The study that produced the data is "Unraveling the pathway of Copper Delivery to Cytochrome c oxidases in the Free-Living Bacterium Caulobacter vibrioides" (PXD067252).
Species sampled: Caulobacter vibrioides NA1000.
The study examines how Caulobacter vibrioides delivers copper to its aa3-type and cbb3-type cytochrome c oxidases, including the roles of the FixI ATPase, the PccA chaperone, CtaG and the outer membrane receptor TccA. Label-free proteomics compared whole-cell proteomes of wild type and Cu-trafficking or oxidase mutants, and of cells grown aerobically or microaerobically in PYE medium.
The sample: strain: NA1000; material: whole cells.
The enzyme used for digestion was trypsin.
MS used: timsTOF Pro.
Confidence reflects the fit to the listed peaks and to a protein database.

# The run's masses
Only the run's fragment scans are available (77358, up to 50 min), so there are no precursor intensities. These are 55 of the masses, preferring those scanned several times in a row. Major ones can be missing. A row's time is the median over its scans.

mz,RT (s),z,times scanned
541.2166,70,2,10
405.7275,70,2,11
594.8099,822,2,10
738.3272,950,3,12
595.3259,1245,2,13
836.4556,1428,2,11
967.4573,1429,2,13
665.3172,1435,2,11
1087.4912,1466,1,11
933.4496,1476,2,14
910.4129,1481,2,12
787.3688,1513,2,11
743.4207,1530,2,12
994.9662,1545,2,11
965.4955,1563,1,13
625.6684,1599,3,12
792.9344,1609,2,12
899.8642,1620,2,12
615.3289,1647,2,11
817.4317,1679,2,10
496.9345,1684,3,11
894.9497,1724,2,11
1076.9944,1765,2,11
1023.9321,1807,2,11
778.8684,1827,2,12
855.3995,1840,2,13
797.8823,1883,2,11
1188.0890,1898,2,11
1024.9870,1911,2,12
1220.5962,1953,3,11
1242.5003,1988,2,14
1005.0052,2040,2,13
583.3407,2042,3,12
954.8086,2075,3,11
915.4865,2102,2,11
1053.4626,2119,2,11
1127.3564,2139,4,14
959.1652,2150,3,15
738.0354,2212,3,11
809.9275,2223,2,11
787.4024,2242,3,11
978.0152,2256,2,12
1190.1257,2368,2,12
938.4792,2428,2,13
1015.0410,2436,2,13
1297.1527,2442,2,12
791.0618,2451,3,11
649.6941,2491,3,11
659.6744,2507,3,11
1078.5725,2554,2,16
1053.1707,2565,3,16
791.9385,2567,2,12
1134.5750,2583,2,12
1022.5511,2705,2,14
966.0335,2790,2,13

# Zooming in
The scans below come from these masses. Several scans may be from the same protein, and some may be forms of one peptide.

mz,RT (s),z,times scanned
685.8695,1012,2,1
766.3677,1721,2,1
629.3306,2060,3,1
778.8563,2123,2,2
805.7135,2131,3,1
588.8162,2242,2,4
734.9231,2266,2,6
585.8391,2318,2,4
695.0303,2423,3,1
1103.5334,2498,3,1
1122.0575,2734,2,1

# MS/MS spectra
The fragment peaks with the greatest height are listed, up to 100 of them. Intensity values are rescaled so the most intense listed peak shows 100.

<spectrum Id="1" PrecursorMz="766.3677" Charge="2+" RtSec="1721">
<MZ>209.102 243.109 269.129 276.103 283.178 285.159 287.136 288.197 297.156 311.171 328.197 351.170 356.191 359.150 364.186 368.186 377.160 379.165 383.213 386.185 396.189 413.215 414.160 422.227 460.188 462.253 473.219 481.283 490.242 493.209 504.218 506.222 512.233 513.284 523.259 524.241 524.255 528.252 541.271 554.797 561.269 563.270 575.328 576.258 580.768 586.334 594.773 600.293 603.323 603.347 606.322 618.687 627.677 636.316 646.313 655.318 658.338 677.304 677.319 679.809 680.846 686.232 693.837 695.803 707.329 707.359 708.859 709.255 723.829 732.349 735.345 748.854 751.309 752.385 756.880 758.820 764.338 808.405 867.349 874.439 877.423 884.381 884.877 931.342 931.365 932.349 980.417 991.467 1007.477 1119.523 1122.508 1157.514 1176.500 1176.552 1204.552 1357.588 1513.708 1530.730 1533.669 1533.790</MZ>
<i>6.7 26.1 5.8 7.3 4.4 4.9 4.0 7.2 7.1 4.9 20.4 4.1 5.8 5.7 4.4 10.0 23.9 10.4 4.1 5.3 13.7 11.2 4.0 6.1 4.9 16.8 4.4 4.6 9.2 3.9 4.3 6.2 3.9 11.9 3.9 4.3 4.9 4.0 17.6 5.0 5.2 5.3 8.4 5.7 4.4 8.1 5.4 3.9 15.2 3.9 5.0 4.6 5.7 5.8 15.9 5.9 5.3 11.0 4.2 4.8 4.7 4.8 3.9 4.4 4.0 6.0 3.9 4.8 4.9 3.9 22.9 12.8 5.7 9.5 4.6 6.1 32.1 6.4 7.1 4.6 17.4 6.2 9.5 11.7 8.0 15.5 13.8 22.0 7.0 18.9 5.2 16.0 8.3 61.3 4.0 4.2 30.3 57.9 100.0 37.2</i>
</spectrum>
Interpretation: GANLGGANLSNC[Carbamidomethyl]DLR (0.99)
Protein: Pentapeptide repeat protein (CCNA_00355, A0A0H3C6L8)
Explained peaks: 1176.552 y11, 764.338 y6, 243.109 b3, 991.467 y8, 328.197 a4, 1119.523 y10, 541.271 b7, 877.423 y7, 396.189 b5-NH3, 413.215 b5, 677.304 y5, 655.318 b8, 356.191 b4, 636.316 y12-H2O++, 285.159 int(NLG), 523.259 b7-H2O

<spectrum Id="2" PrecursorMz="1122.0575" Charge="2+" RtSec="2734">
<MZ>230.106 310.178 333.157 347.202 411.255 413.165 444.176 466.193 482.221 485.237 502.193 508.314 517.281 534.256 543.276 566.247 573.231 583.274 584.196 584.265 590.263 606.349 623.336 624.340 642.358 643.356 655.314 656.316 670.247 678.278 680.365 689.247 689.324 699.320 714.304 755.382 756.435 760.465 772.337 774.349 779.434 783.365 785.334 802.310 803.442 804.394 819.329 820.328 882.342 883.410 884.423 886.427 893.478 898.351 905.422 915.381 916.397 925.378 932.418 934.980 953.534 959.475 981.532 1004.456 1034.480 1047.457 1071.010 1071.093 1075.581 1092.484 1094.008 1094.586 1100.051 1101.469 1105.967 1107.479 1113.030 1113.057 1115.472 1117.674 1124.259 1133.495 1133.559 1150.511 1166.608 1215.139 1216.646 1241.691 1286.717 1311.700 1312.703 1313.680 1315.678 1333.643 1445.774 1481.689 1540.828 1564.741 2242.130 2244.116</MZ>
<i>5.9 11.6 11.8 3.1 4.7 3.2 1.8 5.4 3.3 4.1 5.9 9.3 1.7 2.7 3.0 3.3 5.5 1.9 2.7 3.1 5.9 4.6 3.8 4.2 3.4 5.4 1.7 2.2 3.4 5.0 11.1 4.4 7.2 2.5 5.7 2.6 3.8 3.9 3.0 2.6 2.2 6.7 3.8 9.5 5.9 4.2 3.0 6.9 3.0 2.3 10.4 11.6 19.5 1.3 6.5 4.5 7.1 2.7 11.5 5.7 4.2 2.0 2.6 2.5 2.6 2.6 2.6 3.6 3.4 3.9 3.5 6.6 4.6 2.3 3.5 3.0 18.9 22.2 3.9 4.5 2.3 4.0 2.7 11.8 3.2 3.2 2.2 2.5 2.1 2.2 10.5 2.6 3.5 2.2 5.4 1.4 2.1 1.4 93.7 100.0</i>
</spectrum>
Interpretation: AFNEQDNIAFSINVGDVVYK (0.99)
Protein: TonB-dependent receptor (CCNA_00210, A0A0H3C4Q2)
Explained peaks: 1113.057 precursor-H2O++, 893.478 y8, 333.157 b3, 1150.511 b10, 310.178 y2, 932.418 b8, 680.365 y6, 802.310 b7-NH3, 508.314 y4, 590.263 b5, 573.231 b5-NH3, 915.381 b8-NH3, 1133.495 b10-NH3, 623.336 y5, 1075.581 y10-H2O, 819.329 b7, 779.434 y7, 1311.700 y12

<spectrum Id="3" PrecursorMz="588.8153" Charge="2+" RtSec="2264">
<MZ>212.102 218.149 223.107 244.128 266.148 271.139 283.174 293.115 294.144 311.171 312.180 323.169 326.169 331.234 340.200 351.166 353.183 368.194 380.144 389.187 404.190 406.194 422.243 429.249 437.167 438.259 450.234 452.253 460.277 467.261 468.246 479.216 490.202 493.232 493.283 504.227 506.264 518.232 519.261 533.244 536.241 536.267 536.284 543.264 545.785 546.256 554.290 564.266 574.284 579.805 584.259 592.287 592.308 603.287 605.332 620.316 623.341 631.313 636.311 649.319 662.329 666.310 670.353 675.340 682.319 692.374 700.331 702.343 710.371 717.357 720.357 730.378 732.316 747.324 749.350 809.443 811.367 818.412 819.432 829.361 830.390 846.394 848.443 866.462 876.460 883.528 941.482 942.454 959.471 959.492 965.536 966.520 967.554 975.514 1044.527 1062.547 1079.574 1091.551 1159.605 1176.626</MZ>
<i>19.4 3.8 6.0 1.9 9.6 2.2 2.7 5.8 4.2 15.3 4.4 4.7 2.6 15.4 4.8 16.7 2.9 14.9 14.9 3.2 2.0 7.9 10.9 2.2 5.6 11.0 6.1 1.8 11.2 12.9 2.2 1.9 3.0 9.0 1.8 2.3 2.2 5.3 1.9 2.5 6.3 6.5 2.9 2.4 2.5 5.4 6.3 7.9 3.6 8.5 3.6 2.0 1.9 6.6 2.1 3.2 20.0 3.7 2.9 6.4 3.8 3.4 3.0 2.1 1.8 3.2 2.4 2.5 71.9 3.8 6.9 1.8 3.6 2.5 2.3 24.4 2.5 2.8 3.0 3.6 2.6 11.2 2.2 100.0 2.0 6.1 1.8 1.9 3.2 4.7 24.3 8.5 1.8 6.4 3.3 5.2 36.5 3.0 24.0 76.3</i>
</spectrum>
Interpretation: PNVGVSYELAK (0.99)
Protein: TonB-dependent receptor (CCNA_00210, A0A0H3C4Q2)
Explained peaks: 866.462 y8, 1176.626 precursor, 710.371 y6, 1079.574 y10, 809.443 y7, 965.536 y9, 623.341 y5, 212.102 b2, 351.166 b4-NH3, 331.234 y3, 311.171 b3, 368.194 b4, 380.144 int(SYE), 467.261 b5, 846.394 b8, 460.277 y4, 493.232 int(SYEL), 406.194 int(YEL), 554.290 b6, 450.234 b5-NH3, 293.115 int(YE), 1062.547 y10-NH3, 340.200 a4, 959.492 b9, 294.144 b3-NH3, 717.357 b7, 218.149 y2, 536.284 b6-H2O, 283.174 a3, 700.331 b7-NH3, 271.139 int(NVG), 605.332 y5-H2O, 942.454 b9-NH3, 479.216 int(VSYE), 244.128 int(GVS)

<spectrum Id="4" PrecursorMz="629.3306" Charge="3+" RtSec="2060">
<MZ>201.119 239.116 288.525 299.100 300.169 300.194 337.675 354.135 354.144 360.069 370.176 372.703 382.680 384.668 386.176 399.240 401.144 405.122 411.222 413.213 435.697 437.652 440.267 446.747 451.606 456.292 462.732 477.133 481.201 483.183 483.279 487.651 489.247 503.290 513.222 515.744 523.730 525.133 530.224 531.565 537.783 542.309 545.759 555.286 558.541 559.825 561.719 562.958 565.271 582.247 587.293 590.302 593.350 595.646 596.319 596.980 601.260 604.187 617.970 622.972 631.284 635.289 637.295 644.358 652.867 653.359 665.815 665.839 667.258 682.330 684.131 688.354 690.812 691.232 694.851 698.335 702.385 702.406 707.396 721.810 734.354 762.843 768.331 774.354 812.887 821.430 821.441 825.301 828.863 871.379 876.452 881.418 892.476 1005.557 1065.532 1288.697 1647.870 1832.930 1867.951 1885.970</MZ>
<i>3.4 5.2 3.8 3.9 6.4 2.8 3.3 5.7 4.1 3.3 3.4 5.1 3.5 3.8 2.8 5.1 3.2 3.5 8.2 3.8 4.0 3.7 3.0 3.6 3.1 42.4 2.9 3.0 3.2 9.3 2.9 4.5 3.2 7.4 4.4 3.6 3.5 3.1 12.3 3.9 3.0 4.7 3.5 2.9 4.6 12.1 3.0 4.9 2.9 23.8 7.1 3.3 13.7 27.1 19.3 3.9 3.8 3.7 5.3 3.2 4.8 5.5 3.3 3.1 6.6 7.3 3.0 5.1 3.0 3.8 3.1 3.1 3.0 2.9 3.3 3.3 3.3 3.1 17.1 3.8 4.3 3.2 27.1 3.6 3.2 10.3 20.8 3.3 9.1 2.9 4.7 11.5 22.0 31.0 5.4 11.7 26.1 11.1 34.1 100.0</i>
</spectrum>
Interpretation: THDEVWILANNHPIAR (0.99)
Protein: FliN family protein (CCNA_02257, A0A0H3CBL7)
Explained peaks: 1885.970 precursor, 456.292 y4, 1005.557 y9, 595.646 y15+++, 768.331 b6, 1647.870 y14, 582.247 b5, 892.476 y8, 821.441 y7, 707.396 y6, 593.350 y5, 530.224 int(DEVW), 559.825 y10++, 881.418 b7, 483.183 b4, 411.222 y7++, 503.290 y9++, 652.867 y11++, 1065.532 b9, 239.116 b2, 399.240 int(VWI), 354.144 b3, 384.668 b6++, 413.213 int(LANN), 446.747 y8++, 590.302 b10++, 644.358 y11-NH3++, 702.406 y12++

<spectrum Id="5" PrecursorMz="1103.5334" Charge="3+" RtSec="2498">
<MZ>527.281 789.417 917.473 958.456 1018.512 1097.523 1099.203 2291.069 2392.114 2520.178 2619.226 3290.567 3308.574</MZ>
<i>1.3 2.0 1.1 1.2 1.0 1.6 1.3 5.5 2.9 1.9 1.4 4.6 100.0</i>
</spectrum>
Interpretation: VGLAGEYVQTPYDPLTQTFQGDGLTHDETR (0.60)
Protein: Lysophospholipase L2 (CCNA_02336, A0A0H3CAE8), if the peptide is right
Explained peaks: 3308.574 precursor, 2291.069 y20, 2392.114 y21, 789.417 b8, 2520.178 y22, 1097.523 y19++, 2619.226 y23, 527.281 b6, 958.456 y17++, 917.473 b9, 1018.512 b10

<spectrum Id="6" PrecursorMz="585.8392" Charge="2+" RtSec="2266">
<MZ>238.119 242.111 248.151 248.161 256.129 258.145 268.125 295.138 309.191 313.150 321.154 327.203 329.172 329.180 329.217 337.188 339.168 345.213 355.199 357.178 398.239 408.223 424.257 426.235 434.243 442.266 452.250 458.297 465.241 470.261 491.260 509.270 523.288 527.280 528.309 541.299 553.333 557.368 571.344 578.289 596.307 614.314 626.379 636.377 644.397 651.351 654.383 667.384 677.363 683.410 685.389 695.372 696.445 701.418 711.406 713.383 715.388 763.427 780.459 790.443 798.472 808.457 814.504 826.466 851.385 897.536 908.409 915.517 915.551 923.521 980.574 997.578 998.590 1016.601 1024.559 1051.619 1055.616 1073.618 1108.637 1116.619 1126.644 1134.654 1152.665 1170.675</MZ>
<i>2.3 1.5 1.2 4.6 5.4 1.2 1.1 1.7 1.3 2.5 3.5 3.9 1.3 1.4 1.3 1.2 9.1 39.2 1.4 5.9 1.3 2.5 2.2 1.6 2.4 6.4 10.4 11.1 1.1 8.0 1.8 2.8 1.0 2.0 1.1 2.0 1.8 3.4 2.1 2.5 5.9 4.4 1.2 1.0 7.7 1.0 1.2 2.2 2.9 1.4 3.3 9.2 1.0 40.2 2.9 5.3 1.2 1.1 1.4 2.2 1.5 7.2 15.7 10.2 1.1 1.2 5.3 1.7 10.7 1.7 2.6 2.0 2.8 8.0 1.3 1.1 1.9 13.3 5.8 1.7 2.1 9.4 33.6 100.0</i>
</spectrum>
Interpretation: PGTTLGSVLPTK (0.99)
Protein: TonB-dependent receptor (CCNA_00210, A0A0H3C4Q2)
Explained peaks: 1170.675 precursor, 701.418 y7, 345.213 y3, 814.504 y8, 1073.618 y11, 458.297 y4, 915.551 y9, 452.250 b5-H2O, 826.466 b9, 695.372 b8-H2O, 339.168 b4-H2O, 470.261 b5, 1016.601 y10, 644.397 y6, 808.457 b9-H2O, 442.266 a5, 357.178 b4, 596.307 b7-H2O, 256.129 b3, 713.383 b8, 248.161 y2, 614.314 b7, 327.203 y3-H2O, 557.368 y5, 685.389 a8, 509.270 b6-H2O, 998.590 y10-H2O, 238.119 b3-H2O, 527.280 b6, 1055.616 y11-H2O, 923.521 b10, 798.472 a9, 329.180 a4, 683.410 y7-H2O, 1024.559 b11, 897.536 y9-H2O, 258.145 int(LGS), 528.309 y11-H2O++

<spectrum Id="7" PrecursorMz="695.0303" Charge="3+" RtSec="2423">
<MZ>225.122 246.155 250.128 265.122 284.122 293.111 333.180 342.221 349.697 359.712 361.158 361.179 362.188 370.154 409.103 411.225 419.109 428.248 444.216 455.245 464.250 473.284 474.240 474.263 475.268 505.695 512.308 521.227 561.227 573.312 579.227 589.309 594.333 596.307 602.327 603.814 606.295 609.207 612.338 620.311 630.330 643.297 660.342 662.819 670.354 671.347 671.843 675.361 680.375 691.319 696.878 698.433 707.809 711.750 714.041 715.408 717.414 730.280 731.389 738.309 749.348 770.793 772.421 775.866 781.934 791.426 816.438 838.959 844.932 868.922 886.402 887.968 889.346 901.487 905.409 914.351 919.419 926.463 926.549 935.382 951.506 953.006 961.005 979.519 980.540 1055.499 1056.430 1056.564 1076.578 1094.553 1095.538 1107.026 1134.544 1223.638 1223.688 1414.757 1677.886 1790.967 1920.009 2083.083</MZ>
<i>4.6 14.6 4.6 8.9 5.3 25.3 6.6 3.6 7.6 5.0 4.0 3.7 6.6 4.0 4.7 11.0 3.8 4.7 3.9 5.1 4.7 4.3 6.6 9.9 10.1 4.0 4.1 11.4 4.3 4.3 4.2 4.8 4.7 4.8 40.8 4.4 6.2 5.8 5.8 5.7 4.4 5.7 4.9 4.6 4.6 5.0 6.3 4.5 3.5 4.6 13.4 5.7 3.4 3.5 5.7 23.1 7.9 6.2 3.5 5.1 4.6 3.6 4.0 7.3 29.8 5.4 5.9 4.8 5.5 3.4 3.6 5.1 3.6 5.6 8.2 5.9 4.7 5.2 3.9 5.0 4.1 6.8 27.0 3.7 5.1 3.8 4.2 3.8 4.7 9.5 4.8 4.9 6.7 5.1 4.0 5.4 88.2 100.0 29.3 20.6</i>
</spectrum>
Interpretation: YELDGLGLKDTYLQIN[Deamidated]AR (0.80) / YELDGLGLKDTYLQ[Deamidated]INAR (0.20)
The peaks do not settle the modification site.
Protein: TonB-dependent receptor (CCNA_00210, A0A0H3C4Q2)
Explained peaks (top candidate): 1790.967 y16, 1677.886 y15, 602.327 y5, 781.934 y14++, 1920.009 y17, 293.111 b2, 715.408 y6, 2083.083 precursor, 246.155 y2, 696.878 y12++, 521.227 b4, 474.263 y4, 1094.553 y9, 265.122 a2, 349.697 y6-NH3++, 691.319 b6, 951.506 y17-H2O++, 361.179 y3, 979.519 y8

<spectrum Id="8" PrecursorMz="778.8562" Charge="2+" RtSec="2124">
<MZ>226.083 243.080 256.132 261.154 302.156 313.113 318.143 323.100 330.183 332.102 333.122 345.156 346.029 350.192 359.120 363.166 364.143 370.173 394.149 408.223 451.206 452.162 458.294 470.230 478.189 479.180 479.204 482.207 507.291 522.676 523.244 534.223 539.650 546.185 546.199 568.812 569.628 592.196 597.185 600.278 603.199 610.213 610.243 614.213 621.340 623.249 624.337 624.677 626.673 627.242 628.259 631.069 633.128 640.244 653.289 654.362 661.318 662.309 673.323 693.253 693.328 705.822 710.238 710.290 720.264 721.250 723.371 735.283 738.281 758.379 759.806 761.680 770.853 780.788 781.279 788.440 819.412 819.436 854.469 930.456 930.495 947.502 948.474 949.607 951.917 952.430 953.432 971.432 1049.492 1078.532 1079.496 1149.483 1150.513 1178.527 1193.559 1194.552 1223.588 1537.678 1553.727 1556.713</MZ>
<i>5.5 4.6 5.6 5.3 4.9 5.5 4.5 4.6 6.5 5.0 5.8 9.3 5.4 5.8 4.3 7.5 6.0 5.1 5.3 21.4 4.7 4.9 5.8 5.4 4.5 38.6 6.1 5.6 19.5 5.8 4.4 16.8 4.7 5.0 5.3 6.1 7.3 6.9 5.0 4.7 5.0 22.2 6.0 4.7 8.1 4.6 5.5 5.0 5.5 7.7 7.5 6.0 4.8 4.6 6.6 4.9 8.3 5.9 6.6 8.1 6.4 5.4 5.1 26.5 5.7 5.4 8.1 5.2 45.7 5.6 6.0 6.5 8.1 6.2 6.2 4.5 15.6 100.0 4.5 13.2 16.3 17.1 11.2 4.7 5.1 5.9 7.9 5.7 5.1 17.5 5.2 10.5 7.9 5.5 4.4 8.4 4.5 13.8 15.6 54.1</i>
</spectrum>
Interpretation: FSQ[Deamidated]DMQPTNVFGGK (0.75)
Protein: TonB-dependent receptor (CCNA_00210, A0A0H3C4Q2), if the peptide is right
Explained peaks: 819.436 y8, 738.281 b6, 479.180 b4, 610.213 b5, 408.223 y4, 507.291 y5, 1078.532 y10, 947.502 y9, 930.456 y9-NH3, 1149.483 b10, 621.340 y6, 592.196 b5-H2O, 653.289 y12-NH3++, 364.143 b3, 720.264 b6-H2O, 721.250 b6-NH3, 261.154 y3, 1193.559 y11

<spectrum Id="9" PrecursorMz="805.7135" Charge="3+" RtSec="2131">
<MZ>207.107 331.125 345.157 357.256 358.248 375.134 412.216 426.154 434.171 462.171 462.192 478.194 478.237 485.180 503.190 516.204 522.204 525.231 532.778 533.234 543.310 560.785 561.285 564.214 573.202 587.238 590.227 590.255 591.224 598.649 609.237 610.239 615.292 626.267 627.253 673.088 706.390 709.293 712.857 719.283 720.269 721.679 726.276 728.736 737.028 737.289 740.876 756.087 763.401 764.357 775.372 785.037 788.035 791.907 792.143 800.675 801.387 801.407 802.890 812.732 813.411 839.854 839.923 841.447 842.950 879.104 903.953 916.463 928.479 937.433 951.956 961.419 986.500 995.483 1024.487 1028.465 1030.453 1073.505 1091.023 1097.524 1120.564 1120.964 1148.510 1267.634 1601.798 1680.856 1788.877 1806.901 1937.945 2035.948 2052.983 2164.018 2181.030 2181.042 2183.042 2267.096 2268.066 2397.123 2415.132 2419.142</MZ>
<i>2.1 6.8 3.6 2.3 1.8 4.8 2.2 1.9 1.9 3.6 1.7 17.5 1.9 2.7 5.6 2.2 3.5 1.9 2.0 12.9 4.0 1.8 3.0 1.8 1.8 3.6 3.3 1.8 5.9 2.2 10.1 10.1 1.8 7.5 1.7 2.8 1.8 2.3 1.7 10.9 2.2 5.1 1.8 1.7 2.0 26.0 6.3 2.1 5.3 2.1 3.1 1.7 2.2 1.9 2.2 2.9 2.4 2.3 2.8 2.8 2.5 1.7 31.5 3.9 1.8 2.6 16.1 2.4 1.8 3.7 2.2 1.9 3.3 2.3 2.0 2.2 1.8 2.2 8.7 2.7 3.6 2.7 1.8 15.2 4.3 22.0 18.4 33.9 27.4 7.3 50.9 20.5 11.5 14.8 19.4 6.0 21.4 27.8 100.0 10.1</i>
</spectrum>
Interpretation: FSQDMQPTNVFGGKDGYGEPIK (0.99)
Protein: TonB-dependent receptor (CCNA_00210, A0A0H3C4Q2)
Explained peaks: 2415.132 precursor, 2052.983 y19, 1806.901 y17, 839.923 y16++, 1937.945 y18, 737.289 b6, 2268.066 y21, 2164.018 y20-NH3, 1788.877 y17-H2O, 478.194 b4, 903.953 y17++, 1267.634 y12, 2181.030 y20, 719.283 b6-H2O, 609.237 b5, 1091.023 y20++, 2035.948 y19-NH3, 331.125 int(SQD), 740.876 y14++, 591.224 b5-H2O, 503.190 int(QDMQ), 763.401 y7, 375.134 int(QDM), 543.310 y5, 1120.564 y11, 345.157 b3-H2O, 709.293 a6, 357.256 y3, 720.269 b6-NH3, 560.785 y11++, 706.390 y6, 1148.510 b10

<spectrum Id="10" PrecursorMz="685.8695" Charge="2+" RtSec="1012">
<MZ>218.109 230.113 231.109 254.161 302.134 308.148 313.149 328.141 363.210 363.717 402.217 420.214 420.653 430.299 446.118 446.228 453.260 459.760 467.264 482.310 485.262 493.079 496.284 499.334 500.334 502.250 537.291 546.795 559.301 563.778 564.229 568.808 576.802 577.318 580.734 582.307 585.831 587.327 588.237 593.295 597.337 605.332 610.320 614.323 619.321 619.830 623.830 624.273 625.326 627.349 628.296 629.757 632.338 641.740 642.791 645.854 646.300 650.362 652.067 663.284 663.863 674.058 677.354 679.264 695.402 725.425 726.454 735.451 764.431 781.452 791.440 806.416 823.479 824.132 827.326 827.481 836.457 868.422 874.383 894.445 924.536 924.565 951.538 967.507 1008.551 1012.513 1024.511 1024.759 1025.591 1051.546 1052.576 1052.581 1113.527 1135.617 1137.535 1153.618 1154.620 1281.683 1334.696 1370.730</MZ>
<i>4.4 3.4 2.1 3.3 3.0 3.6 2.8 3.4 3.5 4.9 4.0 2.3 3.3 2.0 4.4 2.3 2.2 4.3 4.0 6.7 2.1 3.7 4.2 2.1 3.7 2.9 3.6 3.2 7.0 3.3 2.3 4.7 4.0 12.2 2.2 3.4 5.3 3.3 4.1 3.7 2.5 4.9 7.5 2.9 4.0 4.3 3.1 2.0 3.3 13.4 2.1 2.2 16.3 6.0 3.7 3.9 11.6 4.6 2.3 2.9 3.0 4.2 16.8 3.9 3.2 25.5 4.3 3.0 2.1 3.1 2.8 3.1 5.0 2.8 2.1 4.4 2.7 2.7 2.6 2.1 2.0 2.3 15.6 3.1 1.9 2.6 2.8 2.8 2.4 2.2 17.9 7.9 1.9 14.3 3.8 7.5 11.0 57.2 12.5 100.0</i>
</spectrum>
Interpretation: KLTRPEPETTQA (0.95)
Protein: TonB-dependent receptor (CCNA_00210, A0A0H3C4Q2)
Explained peaks: 1370.730 precursor, 1281.683 b11, 725.425 b6, 1052.576 b9, 677.354 precursor-NH3++, 632.338 b11-H2O++, 951.538 b8, 1135.617 b10-H2O, 577.318 b10++, 646.300 y6, 1153.618 b10, 482.310 b4-NH3, 568.808 b10-NH3++, 218.109 y2, 467.264 b8-H2O++, 302.134 y3-NH3, 420.214 y4, 499.334 b4, 628.296 y6-H2O

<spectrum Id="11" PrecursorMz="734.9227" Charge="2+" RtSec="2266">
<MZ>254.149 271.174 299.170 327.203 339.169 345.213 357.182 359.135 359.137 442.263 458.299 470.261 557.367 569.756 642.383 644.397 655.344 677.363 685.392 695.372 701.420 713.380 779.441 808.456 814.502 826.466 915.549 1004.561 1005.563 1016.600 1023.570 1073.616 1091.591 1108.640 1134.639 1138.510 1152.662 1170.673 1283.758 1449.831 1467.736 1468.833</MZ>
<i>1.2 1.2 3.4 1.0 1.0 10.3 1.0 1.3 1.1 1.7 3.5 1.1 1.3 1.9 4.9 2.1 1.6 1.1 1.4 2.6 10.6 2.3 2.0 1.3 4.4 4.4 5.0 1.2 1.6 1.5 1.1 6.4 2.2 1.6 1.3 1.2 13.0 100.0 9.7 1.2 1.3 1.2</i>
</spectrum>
Compared with scan 6, the neutral mass is about 298.17 Da heavier. The peaks in common include that scan's y4, y5, y6, y7, y8, y9, y10 and y11. Shifted by that mass: that scan's b4 to 655.344 (b7 here).
Interpretation: ANIPGTTLGSVLPTK (0.99)
Protein: TonB-dependent receptor (CCNA_00210, A0A0H3C4Q2)
Explained peaks: 1170.673 y12, 1152.662 y12-H2O, 701.420 y7, 345.213 y3, 1283.758 y13, 1073.616 y11, 915.549 y9, 642.383 y13++, 814.502 y8, 458.299 y4, 299.170 b3, 644.397 y6, 655.344 b7, 1016.600 y10, 557.367 y5, 1468.833 precursor, 271.174 a3, 470.261 int(PGTTL), 327.203 y3-H2O

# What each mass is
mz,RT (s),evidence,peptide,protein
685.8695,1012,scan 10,KLTRPEPETTQA,TonB-dependent receptor (A0A0H3C4Q2)
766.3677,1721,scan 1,GANLGGANLSNC[Carbamidomethyl]DLR,Pentapeptide repeat protein (A0A0H3C6L8)
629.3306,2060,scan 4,THDEVWILANNHPIAR,FliN family protein (A0A0H3CBL7)
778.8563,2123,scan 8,FSQ[Deamidated]DMQPTNVFGGK (uncertain),"TonB-dependent receptor (A0A0H3C4Q2), if the peptide is right"
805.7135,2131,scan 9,FSQDMQPTNVFGGKDGYGEPIK,TonB-dependent receptor (A0A0H3C4Q2)
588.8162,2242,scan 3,PNVGVSYELAK,TonB-dependent receptor (A0A0H3C4Q2)
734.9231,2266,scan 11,ANIPGTTLGSVLPTK,TonB-dependent receptor (A0A0H3C4Q2)
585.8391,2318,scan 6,PGTTLGSVLPTK,TonB-dependent receptor (A0A0H3C4Q2)
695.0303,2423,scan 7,YELDGLGLKDTYLQIN[Deamidated]AR (site uncertain),TonB-dependent receptor (A0A0H3C4Q2)
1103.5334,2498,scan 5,VGLAGEYVQTPYDPLTQTFQGDGLTHDETR (uncertain),"Lysophospholipase L2 (A0A0H3CAE8), if the peptide is right"
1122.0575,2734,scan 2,AFNEQDNIAFSINVGDVVYK,TonB-dependent receptor (A0A0H3C4Q2)

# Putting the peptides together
- Scans 2, 3, 6, 7, 9, 10 and 11: 7 peptides of TonB-dependent receptor (CCNA_00210, A0A0H3C4Q2). These scans cover residues 425-446, 554-564, 588-599, 629-648, 677-691 and 749-766 of its 803 residues. Scan 8 may belong here too.